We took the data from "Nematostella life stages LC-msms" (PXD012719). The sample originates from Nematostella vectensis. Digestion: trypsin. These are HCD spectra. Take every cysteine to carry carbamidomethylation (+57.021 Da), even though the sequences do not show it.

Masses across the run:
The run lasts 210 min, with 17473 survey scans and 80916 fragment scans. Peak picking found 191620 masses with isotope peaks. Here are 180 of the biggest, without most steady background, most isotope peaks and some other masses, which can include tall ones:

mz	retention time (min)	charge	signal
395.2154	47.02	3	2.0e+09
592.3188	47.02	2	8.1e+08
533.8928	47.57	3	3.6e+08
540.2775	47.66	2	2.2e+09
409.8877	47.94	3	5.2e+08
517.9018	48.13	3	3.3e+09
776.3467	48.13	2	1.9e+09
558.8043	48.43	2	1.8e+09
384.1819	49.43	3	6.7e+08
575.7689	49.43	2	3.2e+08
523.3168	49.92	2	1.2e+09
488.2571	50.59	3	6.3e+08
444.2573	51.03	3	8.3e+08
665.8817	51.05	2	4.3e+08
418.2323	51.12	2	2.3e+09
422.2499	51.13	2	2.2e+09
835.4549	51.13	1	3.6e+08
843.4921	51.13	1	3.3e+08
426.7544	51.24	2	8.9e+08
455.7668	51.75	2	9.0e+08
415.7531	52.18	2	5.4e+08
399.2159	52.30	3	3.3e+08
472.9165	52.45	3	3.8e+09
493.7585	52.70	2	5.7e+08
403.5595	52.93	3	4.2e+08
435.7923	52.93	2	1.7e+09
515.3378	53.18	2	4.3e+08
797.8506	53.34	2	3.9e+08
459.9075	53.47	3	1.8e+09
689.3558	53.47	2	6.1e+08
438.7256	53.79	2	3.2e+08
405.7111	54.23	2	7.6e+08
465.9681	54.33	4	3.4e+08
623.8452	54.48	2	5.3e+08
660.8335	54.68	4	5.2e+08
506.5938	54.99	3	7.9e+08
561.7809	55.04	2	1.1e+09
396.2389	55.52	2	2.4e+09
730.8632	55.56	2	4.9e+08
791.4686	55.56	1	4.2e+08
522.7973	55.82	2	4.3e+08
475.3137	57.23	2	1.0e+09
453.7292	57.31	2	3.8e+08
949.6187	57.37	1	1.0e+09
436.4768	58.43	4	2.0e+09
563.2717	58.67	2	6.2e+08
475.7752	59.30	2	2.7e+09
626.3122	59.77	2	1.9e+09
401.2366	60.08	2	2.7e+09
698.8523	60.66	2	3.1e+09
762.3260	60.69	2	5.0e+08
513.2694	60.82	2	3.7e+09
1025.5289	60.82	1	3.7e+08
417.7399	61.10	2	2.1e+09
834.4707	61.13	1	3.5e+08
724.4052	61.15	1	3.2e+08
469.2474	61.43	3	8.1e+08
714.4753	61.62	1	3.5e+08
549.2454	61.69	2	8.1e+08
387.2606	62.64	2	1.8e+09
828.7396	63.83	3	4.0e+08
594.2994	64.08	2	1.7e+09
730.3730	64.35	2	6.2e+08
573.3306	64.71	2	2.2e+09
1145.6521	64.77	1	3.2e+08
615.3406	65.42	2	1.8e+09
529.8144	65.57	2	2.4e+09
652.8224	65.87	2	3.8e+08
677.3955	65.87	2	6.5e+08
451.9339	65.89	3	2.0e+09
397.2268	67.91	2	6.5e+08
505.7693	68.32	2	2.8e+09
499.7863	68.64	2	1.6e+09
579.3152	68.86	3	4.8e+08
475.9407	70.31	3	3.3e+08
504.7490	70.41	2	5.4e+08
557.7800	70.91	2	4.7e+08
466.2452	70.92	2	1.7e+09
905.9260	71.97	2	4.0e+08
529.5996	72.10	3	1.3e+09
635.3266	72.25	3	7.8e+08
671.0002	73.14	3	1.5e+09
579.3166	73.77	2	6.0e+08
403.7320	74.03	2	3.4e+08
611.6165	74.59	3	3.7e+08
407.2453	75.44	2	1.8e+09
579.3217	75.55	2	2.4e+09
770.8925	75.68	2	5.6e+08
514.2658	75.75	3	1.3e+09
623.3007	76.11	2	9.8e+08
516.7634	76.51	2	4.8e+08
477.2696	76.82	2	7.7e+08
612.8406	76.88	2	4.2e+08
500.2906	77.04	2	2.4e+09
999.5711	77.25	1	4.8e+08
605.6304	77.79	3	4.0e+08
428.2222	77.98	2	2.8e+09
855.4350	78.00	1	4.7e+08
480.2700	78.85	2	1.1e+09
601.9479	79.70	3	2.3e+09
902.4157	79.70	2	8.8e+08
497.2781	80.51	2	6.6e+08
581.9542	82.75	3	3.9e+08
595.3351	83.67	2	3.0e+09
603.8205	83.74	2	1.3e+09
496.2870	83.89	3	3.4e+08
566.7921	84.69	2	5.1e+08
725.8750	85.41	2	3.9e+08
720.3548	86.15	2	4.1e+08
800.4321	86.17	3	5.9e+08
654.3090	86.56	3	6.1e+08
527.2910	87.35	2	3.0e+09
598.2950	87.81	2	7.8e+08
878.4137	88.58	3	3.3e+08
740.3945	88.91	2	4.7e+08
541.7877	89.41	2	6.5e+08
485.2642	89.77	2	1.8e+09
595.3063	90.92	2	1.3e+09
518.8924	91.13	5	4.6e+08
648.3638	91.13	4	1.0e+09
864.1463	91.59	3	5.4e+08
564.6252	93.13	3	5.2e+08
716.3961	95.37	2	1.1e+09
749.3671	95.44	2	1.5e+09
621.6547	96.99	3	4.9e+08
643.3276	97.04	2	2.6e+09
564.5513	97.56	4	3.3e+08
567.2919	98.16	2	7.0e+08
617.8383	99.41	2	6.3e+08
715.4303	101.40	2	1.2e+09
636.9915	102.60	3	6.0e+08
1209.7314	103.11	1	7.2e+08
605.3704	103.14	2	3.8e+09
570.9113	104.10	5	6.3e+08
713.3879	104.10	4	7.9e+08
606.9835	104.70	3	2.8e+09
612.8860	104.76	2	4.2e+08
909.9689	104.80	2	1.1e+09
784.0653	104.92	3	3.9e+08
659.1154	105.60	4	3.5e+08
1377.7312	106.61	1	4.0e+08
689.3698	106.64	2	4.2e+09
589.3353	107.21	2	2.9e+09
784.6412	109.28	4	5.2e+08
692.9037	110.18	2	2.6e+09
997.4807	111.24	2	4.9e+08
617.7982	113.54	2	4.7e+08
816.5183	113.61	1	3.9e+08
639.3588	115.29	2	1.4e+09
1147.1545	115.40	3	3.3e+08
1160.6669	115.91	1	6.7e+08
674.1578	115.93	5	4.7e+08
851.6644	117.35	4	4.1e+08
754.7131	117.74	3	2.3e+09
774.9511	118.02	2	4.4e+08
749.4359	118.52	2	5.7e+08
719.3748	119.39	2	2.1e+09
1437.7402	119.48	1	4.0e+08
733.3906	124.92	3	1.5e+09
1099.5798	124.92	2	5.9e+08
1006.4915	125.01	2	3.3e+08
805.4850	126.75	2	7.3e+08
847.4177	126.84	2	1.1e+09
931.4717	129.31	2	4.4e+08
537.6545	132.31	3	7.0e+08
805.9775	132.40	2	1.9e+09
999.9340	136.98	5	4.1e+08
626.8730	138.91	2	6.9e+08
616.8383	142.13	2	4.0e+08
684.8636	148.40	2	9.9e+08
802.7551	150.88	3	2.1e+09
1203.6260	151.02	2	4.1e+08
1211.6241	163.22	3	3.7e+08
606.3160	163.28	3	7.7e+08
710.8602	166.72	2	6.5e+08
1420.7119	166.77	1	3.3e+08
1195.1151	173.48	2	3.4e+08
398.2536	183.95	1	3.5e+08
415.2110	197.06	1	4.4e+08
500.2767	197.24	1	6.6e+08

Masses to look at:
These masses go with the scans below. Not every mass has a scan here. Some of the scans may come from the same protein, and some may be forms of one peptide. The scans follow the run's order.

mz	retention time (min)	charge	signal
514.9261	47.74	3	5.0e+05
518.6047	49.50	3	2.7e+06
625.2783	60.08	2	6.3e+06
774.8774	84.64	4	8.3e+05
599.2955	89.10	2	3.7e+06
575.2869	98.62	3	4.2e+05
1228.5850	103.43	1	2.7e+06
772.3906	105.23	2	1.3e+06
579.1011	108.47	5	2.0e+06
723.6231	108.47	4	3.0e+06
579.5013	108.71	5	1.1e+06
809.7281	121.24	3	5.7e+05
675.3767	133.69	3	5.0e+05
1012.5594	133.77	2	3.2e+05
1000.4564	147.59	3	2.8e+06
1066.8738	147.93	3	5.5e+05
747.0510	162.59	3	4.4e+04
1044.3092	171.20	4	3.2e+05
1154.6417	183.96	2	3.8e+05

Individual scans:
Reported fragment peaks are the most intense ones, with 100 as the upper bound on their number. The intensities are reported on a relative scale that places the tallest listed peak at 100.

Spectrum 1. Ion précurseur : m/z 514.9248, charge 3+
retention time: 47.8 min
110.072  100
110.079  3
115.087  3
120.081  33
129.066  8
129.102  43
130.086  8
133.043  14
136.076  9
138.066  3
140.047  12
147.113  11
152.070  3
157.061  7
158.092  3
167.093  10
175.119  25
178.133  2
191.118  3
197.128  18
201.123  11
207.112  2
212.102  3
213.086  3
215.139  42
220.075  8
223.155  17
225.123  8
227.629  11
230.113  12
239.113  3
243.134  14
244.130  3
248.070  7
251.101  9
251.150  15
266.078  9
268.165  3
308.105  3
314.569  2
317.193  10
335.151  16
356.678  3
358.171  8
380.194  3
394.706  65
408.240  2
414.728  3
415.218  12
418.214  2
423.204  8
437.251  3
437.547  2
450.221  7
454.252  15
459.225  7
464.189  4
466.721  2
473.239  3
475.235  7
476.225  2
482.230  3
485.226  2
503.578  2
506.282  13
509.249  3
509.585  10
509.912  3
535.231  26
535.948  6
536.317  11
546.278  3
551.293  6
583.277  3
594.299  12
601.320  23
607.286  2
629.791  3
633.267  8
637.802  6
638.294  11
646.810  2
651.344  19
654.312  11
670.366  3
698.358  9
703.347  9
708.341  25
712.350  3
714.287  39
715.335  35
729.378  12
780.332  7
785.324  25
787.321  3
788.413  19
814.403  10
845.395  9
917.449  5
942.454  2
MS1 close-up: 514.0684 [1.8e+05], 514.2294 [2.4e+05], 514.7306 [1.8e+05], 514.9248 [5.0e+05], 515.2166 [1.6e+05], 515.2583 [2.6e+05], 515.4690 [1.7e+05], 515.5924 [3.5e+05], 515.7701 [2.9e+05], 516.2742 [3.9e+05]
Best match: HLQTAFHNYQQR 99%
Protein: Golgi SNAP receptor complex member 2 (NEMVEDRAFT_v1g173814, A7SSF8)
Peak assignments:
imm(H): 110.072
imm(F): 120.081
imm(Y): 136.076
y1-17: 158.092
y1: 175.119
a2: 223.155
b2: 251.150
b7(2+): 418.214
y6(2+): 423.204
b8-17(2+): 466.721
b8(2+): 475.235
precursor-17(3+): 509.249
b5: 551.293
y4: 594.299
y10-18(2+): 637.802
y10-17(2+): 638.294
y10(2+): 646.810
a6: 670.366
b6: 698.358
y11(2+): 703.347
y5: 708.341
y6: 845.395

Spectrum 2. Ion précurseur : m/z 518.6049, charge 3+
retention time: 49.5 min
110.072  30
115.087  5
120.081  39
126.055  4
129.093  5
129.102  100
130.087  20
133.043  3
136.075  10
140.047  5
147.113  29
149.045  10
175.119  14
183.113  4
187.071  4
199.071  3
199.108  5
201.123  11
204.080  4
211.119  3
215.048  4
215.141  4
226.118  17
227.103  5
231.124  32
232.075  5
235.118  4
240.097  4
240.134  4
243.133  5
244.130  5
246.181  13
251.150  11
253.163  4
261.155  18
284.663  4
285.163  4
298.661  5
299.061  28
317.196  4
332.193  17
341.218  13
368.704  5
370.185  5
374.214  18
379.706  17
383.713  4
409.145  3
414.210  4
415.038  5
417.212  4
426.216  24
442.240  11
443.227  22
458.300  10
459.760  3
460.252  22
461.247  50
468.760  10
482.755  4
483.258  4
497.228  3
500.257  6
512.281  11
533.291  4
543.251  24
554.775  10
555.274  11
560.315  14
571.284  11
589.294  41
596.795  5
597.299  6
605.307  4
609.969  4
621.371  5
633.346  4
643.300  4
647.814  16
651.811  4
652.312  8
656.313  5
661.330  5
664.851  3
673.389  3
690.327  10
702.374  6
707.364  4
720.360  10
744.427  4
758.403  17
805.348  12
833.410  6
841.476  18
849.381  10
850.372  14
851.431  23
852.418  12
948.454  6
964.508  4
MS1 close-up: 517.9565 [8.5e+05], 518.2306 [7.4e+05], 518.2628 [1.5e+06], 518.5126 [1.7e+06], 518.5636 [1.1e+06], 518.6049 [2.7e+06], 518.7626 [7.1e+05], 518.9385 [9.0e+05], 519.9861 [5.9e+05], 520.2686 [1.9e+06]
Best match: no confident match

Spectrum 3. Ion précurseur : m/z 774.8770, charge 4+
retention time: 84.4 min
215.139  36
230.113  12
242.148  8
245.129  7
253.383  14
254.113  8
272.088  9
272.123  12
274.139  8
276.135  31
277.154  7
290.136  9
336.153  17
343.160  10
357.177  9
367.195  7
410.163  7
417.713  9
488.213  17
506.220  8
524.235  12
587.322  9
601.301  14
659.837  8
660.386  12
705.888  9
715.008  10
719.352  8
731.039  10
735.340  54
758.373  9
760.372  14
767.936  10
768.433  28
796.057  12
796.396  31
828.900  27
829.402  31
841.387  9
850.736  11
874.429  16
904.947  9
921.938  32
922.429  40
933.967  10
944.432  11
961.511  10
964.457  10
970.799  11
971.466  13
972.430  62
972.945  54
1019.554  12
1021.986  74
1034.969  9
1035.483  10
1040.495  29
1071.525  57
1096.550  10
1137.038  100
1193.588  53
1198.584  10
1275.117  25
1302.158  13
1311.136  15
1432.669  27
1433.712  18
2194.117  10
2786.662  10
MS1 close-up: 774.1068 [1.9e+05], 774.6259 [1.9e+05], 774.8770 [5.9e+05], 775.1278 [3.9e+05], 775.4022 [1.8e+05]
Best match: SVSTTAYIMVVTGEHSPHKEQSEQFFR isolated at M+1 90%
Protein: Protein NDRG3 (NEMVEDRAFT_v1g247562, A7SUY2)
Peak assignments:
int(STT-18): 272.123
b3: 274.139
int(STT): 290.136
int(TAY): 336.153
b4-18: 357.177
y19(3+): 758.373
y12(2+): 760.372
y20(3+): 796.057
y20(3+) isotope: 796.396
y13(2+): 828.900
y13(2+) isotope: 829.402
y15(2+): 921.938
y17(2+): 1021.986
y18(2+): 1071.525
y19(2+): 1137.038
y20(2+): 1193.588
y9: 1198.584
y21(2+): 1275.117

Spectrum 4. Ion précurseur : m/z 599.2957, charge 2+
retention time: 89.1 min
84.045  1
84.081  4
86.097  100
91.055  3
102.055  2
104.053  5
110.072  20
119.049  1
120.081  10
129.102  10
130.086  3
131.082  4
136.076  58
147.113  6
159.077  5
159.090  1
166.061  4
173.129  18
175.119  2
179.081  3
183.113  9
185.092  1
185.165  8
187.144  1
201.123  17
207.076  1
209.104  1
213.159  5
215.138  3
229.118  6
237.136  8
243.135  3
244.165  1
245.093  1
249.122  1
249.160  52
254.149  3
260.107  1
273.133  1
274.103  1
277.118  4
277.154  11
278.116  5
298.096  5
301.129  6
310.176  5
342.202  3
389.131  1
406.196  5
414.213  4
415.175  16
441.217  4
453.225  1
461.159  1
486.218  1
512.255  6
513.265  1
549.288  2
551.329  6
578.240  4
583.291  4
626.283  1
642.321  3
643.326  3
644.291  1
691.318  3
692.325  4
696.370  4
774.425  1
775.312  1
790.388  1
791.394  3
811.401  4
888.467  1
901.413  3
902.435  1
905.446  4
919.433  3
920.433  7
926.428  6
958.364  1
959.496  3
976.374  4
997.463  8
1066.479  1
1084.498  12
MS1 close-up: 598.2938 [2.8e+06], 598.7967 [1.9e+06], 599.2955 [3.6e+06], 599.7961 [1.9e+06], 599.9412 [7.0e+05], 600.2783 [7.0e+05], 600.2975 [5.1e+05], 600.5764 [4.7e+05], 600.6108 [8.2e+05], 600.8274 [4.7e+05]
Best match: ISADDLAAMYK 99%
Protein: Enolase (NEMVEDRAFT_v1g229475, A7S5Z0)
Peak assignments:
imm(K-17): 84.081
imm(L/I): 86.097
imm(M): 104.053
y1-18: 129.102
y1-17: 130.086
int(SA-28): 131.082
imm(Y): 136.076
y1: 147.113
int(SA): 159.077
a2: 173.129
b2-18: 183.113
b2: 201.123
int(DL): 229.118
a3: 244.165
b3-18: 254.149
int(SAD): 274.103
y2: 310.176
int(SADD): 389.131
y3: 441.217
y4: 512.255
y5: 583.291
y6: 696.370
y7: 811.401
y8: 926.428
y9: 997.463
y10-18: 1066.479
y10: 1084.498

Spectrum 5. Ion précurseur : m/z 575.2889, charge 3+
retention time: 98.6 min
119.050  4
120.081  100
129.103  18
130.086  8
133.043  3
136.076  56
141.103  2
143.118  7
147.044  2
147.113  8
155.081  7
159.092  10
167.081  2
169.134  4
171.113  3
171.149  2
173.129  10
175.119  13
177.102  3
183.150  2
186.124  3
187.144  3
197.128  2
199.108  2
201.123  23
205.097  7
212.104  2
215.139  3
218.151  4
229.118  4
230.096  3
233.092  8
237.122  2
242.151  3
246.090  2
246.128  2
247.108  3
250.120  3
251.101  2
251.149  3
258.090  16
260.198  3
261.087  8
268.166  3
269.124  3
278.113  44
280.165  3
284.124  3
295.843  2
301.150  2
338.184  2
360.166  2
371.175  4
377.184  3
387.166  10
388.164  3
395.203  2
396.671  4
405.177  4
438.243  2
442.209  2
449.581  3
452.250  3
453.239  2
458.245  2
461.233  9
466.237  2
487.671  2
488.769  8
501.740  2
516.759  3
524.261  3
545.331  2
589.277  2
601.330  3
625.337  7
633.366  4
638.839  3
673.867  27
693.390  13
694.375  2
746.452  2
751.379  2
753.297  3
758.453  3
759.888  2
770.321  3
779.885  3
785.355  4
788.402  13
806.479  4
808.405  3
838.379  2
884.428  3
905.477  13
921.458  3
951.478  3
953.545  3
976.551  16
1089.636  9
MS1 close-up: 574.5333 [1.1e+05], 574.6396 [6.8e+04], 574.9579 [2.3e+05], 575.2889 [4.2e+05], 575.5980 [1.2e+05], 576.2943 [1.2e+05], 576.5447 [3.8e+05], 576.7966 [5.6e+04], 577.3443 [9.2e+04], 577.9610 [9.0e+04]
Best match: FGNQADHFLGALSFAK isolated at M+1 99%
Protein: GDP-fucose protein O-fucosyltransferase 1 (NEMVEDRAFT_v1g187029, A7S8P6)
Peak assignments:
imm(F): 120.081
y1-18: 129.103
y1-17: 130.086
y1: 147.113
a2: 177.102
y2-17: 201.123
b2: 205.097
y2: 218.151
int(LGA): 242.151
y4: 452.250
y12(2+): 638.839
y7: 693.390
y14-17(2+): 751.379
b7-17: 753.297
y14(2+): 759.888
b7: 770.321
y15(2+): 788.402
y8: 806.479
y9: 953.545

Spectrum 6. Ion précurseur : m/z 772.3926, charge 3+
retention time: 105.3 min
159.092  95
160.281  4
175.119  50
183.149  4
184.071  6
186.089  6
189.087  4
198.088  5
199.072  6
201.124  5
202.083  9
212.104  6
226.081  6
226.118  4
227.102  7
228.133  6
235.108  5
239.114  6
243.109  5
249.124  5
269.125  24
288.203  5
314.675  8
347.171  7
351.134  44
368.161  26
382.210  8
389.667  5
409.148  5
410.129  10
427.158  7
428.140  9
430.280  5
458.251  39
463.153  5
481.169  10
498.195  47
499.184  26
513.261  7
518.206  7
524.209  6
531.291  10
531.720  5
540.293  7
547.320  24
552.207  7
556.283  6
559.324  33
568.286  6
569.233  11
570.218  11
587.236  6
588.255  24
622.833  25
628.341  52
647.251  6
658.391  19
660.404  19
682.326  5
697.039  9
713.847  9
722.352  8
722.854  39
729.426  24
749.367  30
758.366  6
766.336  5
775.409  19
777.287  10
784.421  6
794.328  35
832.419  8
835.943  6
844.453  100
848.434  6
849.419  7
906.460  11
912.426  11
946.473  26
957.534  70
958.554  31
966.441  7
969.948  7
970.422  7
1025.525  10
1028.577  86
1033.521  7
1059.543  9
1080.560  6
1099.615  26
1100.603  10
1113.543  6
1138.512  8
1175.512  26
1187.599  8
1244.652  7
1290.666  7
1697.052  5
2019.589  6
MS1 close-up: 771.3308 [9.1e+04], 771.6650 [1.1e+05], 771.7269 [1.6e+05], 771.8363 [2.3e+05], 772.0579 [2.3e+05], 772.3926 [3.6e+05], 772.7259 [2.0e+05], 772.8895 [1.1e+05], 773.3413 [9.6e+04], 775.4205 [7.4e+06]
Best match: THGFINAGNLTQLNCTLPWR isolated at M+2 95%
Protein: Bacterial surface antigen (D15) domain-containing protein (NEMVEDRAFT_v1g118404, A7SHC7)
Peak assignments:
imm(W): 159.092
y1: 175.119
b2: 239.114
y3: 458.251
b10(2+): 513.261
b5: 556.283
y6: 832.419
b9: 912.426
y7: 946.473
b10: 1025.525
y8: 1059.543
y9: 1187.599

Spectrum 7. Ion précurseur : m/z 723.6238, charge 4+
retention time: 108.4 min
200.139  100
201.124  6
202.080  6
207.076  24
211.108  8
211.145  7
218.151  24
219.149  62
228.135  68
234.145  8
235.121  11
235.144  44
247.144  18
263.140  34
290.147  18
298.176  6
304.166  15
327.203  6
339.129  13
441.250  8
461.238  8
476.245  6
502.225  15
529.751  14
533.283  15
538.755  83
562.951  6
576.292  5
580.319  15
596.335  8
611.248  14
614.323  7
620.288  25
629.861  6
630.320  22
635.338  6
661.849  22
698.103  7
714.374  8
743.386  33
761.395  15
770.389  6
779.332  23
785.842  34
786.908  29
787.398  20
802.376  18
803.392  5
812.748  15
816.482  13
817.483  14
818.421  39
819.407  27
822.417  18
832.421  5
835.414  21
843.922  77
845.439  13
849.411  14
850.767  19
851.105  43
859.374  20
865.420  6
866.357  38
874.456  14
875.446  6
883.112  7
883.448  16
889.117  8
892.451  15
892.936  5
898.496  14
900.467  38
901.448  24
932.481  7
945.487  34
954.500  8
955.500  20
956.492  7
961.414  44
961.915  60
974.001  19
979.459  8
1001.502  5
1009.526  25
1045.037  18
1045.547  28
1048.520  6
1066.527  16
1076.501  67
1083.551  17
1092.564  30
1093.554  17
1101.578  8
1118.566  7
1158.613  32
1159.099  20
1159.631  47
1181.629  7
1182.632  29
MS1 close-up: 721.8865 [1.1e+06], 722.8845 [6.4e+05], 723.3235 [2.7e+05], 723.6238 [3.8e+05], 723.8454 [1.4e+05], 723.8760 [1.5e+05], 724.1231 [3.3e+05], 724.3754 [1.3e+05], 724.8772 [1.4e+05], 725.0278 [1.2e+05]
Best match: NINPHNLAAFLNSYMHRPNILNEAK 99%
Protein: Protein NDRG3 (NEMVEDRAFT_v1g247562, A7SUY2)
Peak assignments:
a2: 200.139
y2-17: 201.124
b2-17: 211.108
y2: 218.151
b2: 228.135
y4: 461.238
int(PHNLA): 533.283
y14(3+): 562.951
b5: 576.292
y10(2+): 596.335
y11(2+): 661.849
y12(2+): 743.386
y13(2+): 786.908
y21(3+): 818.421
y14-17(2+): 835.414
y14(2+): 843.922
y22(3+): 850.767
y22(3+) isotope: 851.105
b8: 874.456
y8: 898.496
y15(2+): 900.467
b9: 945.487
y16(2+): 974.001
y17(2+): 1009.526
y18(2+): 1045.037
y18(2+) isotope: 1045.547
b10: 1092.564
y19(2+): 1101.578
y20(2+): 1158.613

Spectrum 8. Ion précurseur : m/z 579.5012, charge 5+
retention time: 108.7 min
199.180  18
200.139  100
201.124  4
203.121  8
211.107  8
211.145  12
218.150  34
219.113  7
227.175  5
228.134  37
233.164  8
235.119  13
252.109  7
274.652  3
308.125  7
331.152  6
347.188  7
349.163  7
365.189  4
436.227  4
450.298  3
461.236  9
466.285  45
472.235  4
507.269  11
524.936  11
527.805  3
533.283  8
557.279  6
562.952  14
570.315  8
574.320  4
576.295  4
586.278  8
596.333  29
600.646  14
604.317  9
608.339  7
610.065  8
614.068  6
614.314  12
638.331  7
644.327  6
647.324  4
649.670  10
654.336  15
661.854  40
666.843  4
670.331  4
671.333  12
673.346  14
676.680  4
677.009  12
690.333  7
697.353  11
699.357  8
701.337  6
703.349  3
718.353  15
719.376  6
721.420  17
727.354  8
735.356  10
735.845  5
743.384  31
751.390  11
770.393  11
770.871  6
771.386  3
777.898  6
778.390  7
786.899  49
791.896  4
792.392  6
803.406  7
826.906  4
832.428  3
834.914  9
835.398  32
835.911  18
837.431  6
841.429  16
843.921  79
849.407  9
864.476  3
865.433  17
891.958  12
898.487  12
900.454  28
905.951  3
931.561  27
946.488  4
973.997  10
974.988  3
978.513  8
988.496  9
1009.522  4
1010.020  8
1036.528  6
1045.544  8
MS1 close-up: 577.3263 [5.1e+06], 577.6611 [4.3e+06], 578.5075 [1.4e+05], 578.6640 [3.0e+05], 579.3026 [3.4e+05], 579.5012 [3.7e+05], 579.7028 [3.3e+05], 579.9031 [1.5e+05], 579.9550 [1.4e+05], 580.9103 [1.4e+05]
Best match: NINPHNLAAFLNSYMHRPNILNEAK isolated at M+2 99%
Protein: Protein NDRG3 (NEMVEDRAFT_v1g247562, A7SUY2)
Peak assignments:
int(IL-28): 199.180
a2: 200.139
y2-17: 201.124
b2-17: 211.107
y2: 218.150
int(AF): 219.113
int(IL): 227.175
b2: 228.134
int(PH): 235.119
int(HN): 252.109
y3: 347.188
int(NPH): 349.163
int(HNLA): 436.227
y4: 461.236
y13(3+): 524.936
y9(2+): 527.805
int(PHNLA): 533.283
y14(3+): 562.952
y5: 574.320
b5: 576.295
y10(2+): 596.333
y15(3+): 600.646
int(PHNLAA): 604.317
y16(3+): 649.670
y11(2+): 661.854
y17(3+): 673.346
b6: 690.333
y12(2+): 743.384
y13-18(2+): 777.898
y13-17(2+): 778.390
y13(2+): 786.899
y14-18(2+): 834.914
y14(2+): 843.921
y15-17(2+): 891.958
y16(2+): 973.997
b17-18(2+): 988.496
y17(2+): 1009.522
y17(2+) isotope: 1010.020
y18-17(2+): 1036.528

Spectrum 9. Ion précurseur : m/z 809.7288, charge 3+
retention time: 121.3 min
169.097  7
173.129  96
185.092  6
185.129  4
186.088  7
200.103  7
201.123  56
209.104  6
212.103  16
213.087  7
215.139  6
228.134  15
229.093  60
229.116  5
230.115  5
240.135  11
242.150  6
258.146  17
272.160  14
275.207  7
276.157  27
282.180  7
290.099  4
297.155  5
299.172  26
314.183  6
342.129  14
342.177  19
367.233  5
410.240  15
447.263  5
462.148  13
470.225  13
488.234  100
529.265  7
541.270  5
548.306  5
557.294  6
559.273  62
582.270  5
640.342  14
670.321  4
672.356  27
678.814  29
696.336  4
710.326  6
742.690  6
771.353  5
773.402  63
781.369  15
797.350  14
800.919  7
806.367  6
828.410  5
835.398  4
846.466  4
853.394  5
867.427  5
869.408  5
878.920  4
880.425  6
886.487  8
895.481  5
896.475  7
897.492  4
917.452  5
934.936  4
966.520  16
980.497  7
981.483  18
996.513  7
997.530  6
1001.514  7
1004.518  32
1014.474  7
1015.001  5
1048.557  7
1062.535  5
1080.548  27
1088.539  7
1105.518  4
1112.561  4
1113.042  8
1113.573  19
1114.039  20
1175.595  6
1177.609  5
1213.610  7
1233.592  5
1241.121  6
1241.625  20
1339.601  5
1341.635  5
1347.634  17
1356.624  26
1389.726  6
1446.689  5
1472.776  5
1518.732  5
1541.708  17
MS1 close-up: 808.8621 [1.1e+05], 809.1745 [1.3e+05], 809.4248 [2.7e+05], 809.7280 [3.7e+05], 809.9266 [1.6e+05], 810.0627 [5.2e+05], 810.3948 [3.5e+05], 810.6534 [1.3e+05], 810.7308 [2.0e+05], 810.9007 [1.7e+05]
Best match: SLAQEIMHAVGDSSDITLAPDEK 99%
Protein: TIR domain-containing protein (NEMVEDRAFT_v1g243976, A7SAI7)
Peak assignments:
int(AP): 169.097
a2: 173.129
int(PD-28): 185.092
int(LA): 185.129
int(AQ): 200.103
b2: 201.123
int(HA): 209.104
int(PD): 213.087
int(IT): 215.139
int(AVG): 228.134
y2-18: 258.146
b3: 272.160
y2: 276.157
int(LAP): 282.180
int(DSS): 290.099
int(PDE): 342.129
y4-18: 470.225
y4: 488.234
b5: 529.265
y5-18: 541.270
y5: 559.273
b13(2+): 670.321
y6: 672.356
b15(2+): 771.353
y7: 773.402
b17-18(2+): 869.408
y8: 886.487
b9: 981.483
y9: 1001.514
y19(2+): 1014.474
b10-18: 1062.535
b10: 1080.548
y10: 1088.539
y21-17(2+): 1105.518
y21(2+): 1114.039
y11: 1175.595
y13: 1347.634
y14: 1446.689
b15: 1541.708

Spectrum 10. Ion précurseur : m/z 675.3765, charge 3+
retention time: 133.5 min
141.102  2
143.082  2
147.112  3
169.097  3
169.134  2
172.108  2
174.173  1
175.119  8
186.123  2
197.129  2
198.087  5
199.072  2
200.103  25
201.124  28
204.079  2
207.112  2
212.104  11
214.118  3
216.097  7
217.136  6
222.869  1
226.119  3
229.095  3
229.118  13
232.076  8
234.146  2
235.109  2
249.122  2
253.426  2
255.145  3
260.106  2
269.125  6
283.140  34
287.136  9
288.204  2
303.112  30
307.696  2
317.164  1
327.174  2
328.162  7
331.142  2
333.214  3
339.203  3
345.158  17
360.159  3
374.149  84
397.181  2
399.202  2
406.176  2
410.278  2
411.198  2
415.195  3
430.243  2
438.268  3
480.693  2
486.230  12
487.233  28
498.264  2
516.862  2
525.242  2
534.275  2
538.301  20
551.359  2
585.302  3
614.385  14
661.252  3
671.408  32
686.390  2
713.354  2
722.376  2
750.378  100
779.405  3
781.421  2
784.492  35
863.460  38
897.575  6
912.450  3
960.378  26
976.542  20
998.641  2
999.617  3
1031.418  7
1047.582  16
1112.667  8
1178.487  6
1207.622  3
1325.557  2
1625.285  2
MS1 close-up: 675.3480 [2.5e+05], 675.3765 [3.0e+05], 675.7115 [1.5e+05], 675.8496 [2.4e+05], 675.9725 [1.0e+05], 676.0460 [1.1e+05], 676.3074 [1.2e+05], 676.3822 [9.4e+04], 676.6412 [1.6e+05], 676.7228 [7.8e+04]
Best match: (carb)-GVSQAVNNVNTIIGPALVSK 90%
Protein: Enolase (NEMVEDRAFT_v1g229475, A7S5Z0)
Peak assignments:
y1: 147.112
a2: 172.108
b2: 200.103
int(GPA): 226.119
y2: 234.146
b3-18: 269.125
b3: 287.136
y6(2+): 307.696
int(VNN): 328.162
y3: 333.214
int(IGPA): 339.203
b4-18: 397.181
int(AVNN): 399.202
b4: 415.195
b5: 486.230
b6: 585.302
y6: 614.385
y7: 671.408
y8: 784.492
y9: 897.575
b9: 912.450
y11: 1112.667

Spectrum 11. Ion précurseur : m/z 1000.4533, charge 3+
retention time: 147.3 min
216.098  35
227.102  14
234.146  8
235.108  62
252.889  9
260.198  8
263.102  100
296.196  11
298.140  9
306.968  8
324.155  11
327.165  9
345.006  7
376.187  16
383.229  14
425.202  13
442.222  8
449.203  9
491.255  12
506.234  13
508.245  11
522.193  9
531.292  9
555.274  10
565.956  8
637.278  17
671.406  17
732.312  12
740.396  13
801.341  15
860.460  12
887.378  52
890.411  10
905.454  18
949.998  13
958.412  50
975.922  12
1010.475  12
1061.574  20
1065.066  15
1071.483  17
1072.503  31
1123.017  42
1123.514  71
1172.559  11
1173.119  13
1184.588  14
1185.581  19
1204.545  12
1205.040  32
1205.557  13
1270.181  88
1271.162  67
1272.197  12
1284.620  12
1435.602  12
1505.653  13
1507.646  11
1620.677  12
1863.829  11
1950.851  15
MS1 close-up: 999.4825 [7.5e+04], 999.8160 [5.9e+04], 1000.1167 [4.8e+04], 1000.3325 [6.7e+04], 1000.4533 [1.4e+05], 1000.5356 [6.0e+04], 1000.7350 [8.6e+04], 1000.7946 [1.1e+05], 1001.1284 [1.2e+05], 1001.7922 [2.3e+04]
Best match: DFISQYPVVSIEDAFDQDHWDAWSK isolated at M+1 40% / DFISQYPVVSIEDAFDQ(deam)DHWDAWSK 30% / another sequence or form 30%
Either deamidation, or the instrument picked a heavier isotope.
Protein: Enolase (NEMVEDRAFT_v1g229475, A7S5Z0), if the peptide is right
Peak assignments (best match):
y2: 234.146
a2: 235.108
b2: 263.102
int(PVV): 296.196
b3: 376.187
int(PVVS): 383.229
y4: 491.255
y19(2+): 1123.017
y19(2+) isotope: 1123.514
y20(2+): 1204.545
y20(2+) isotope: 1205.040
y12: 1505.653
y13: 1620.677

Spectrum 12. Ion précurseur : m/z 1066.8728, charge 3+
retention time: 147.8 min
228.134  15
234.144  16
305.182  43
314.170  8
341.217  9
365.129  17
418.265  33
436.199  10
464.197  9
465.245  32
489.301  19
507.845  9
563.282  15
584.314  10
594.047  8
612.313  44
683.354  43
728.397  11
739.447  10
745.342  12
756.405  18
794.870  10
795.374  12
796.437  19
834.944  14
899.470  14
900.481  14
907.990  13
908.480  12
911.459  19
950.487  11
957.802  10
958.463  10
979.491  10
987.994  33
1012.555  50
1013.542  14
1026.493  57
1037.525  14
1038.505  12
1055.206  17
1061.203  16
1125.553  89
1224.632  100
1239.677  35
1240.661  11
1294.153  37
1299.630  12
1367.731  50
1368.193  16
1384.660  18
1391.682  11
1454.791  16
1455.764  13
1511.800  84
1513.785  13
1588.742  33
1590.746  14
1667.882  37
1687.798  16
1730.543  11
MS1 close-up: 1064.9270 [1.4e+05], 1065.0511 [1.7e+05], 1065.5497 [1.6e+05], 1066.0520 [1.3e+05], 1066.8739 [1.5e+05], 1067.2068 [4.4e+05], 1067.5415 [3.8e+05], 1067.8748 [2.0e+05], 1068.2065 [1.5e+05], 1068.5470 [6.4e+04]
Best match: VLDHFALDDVVCFGVGSGANILCHLALASK 99%
Protein: Protein NDRG3 (NEMVEDRAFT_v1g247562, A7SUY2)
Peak assignments:
int(NI): 228.134
y2: 234.144
y3: 305.182
int(DVV): 314.170
int(NIL): 341.217
int(CFG): 365.129
y4: 418.265
int(VCFG): 464.197
b4: 465.245
y5: 489.301
b10(2+): 563.282
a5: 584.314
b5: 612.313
b6: 683.354
y7: 739.447
y15(2+): 756.405
b14(2+): 794.870
b14(2+) isotope: 795.374
b7: 796.437
y8: 899.470
y8 isotope: 900.481
y18(2+): 907.990
b8: 911.459
y19-17(2+): 979.491
y19(2+): 987.994
y9: 1012.555
b9: 1026.493
y20(2+): 1037.525
precursor-17(3+): 1061.203
b10: 1125.553
b11: 1224.632
y11: 1239.677
y25(2+): 1294.153
y13: 1367.731
b12: 1384.660
y14: 1454.791
y15: 1511.800
b14: 1588.742
y17: 1667.882
b15: 1687.798

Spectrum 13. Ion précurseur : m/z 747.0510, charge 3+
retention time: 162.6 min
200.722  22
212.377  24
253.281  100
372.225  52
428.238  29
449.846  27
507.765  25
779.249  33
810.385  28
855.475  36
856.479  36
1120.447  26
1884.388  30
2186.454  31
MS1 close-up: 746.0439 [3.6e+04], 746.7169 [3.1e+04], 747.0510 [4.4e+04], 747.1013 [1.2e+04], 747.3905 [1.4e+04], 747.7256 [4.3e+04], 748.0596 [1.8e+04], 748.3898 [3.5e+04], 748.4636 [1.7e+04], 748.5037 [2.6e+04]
Best match: VVLMEDFMSFIAPTVWPAGK isolated at M+1 60% / another sequence or form 40%
Protein: GDP-fucose protein O-fucosyltransferase 1 (NEMVEDRAFT_v1g187029, A7S8P6), if the peptide is right
Peak assignments:
y4: 372.225
y8(2+): 428.238
y8: 855.475
y8 isotope: 856.479

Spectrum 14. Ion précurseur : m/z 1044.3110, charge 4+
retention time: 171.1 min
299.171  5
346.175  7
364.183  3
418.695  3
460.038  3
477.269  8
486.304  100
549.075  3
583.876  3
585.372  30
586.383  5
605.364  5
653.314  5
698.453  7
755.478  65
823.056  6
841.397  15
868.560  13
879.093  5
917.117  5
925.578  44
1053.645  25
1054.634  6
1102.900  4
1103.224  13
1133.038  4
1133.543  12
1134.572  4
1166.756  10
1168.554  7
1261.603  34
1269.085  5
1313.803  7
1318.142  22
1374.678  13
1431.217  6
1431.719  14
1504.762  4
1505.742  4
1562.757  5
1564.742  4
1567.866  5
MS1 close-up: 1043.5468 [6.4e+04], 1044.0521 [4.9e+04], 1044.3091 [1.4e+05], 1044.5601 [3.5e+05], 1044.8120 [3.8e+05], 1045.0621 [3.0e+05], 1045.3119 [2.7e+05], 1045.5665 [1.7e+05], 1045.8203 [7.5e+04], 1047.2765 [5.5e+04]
Best match: YSILKPDCGTSVLEEKPDTMAEGLLLFIQGLGLVPTLR 90%
Protein: Protein NDRG3 (NEMVEDRAFT_v1g247562, A7SUY2)
Peak assignments:
int(IQG): 299.171
b3-18: 346.175
b3: 364.183
b4: 477.269
y4: 486.304
y11(2+): 583.876
y5: 585.372
b5: 605.364
y6: 698.453
y7: 755.478
b23(3+): 841.397
y8: 868.560
b24(3+): 879.093
y9: 925.578
y10: 1053.645
b30(3+): 1102.900
b20(2+): 1133.038
b21(2+): 1168.554
b23(2+): 1261.603
y12: 1313.803
b24(2+): 1318.142
b25(2+): 1374.678
b26(2+): 1431.217
b26(2+) isotope: 1431.719
b27(2+): 1504.762

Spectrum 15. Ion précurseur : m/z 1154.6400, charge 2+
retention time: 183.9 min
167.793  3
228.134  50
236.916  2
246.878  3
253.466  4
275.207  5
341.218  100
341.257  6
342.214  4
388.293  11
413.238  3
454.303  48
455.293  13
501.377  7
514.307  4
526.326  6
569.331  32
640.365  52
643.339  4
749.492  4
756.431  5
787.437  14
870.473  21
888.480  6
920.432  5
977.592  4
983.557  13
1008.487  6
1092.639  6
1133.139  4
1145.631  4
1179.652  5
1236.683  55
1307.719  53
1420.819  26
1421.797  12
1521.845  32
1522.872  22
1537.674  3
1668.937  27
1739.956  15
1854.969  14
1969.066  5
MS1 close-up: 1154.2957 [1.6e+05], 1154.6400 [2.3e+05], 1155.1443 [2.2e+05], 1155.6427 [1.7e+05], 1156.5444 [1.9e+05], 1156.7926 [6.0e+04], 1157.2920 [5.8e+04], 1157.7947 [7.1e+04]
Best match: unknown

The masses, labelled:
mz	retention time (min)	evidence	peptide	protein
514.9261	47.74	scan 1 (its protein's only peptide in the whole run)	HLQTAFHNYQQR	Golgi SNAP receptor complex member 2 (A7SSF8) (rests on one peptide)
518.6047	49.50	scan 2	unknown	-
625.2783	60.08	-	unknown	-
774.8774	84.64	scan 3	SVSTTAYIMVVTGEHSPHKEQSEQFFR isolated at M+1	Protein NDRG3 (A7SUY2)
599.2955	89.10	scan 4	ISADDLAAMYK	Enolase (A7S5Z0)
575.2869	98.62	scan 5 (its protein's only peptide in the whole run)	FGNQADHFLGALSFAK isolated at M+1	GDP-fucose protein O-fucosyltransferase 1 (A7S8P6) (rests on one peptide)
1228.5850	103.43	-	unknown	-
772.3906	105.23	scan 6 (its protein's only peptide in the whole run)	THGFINAGNLTQLNCTLPWR isolated at M+2	Bacterial surface antigen (D15) domain-containing protein (A7SHC7) (rests on one peptide)
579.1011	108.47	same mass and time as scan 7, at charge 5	NINPHNLAAFLNSYMHRPNILNEAK	Protein NDRG3 (A7SUY2)
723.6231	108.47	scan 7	NINPHNLAAFLNSYMHRPNILNEAK	Protein NDRG3 (A7SUY2)
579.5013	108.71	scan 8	NINPHNLAAFLNSYMHRPNILNEAK isolated at M+2	Protein NDRG3 (A7SUY2)
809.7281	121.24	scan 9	SLAQEIMHAVGDSSDITLAPDEK	TIR domain-containing protein (A7SAI7)
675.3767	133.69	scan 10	(carb)-GVSQAVNNVNTIIGPALVSK	Enolase (A7S5Z0)
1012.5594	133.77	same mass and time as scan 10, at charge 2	(carb)-GVSQAVNNVNTIIGPALVSK	Enolase (A7S5Z0)
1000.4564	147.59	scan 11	DFISQYPVVSIEDAFDQDHWDAWSK isolated at M+1 (only a guess)	Enolase (A7S5Z0), if the peptide is right
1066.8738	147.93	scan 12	VLDHFALDDVVCFGVGSGANILCHLALASK	Protein NDRG3 (A7SUY2)
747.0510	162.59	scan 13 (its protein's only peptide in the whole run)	VVLMEDFMSFIAPTVWPAGK isolated at M+1 (uncertain)	GDP-fucose protein O-fucosyltransferase 1 (A7S8P6), if the peptide is right (rests on one peptide)
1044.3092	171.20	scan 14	YSILKPDCGTSVLEEKPDTMAEGLLLFIQGLGLVPTLR	Protein NDRG3 (A7SUY2)
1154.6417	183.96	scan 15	unknown	-

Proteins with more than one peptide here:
- Scans 3, 7, 8, 12 and 14: 4 peptides of Protein NDRG3 (NEMVEDRAFT_v1g247562, A7SUY2). These scans cover residues 108-137, 210-234, 241-267 and 277-314 of its 336 residues.
- Scans 4 and 10: 2 peptides of Enolase (NEMVEDRAFT_v1g229475, A7S5Z0). These scans cover residues 61-80 and 272-282 of its 434 residues. Scan 11 may belong here too.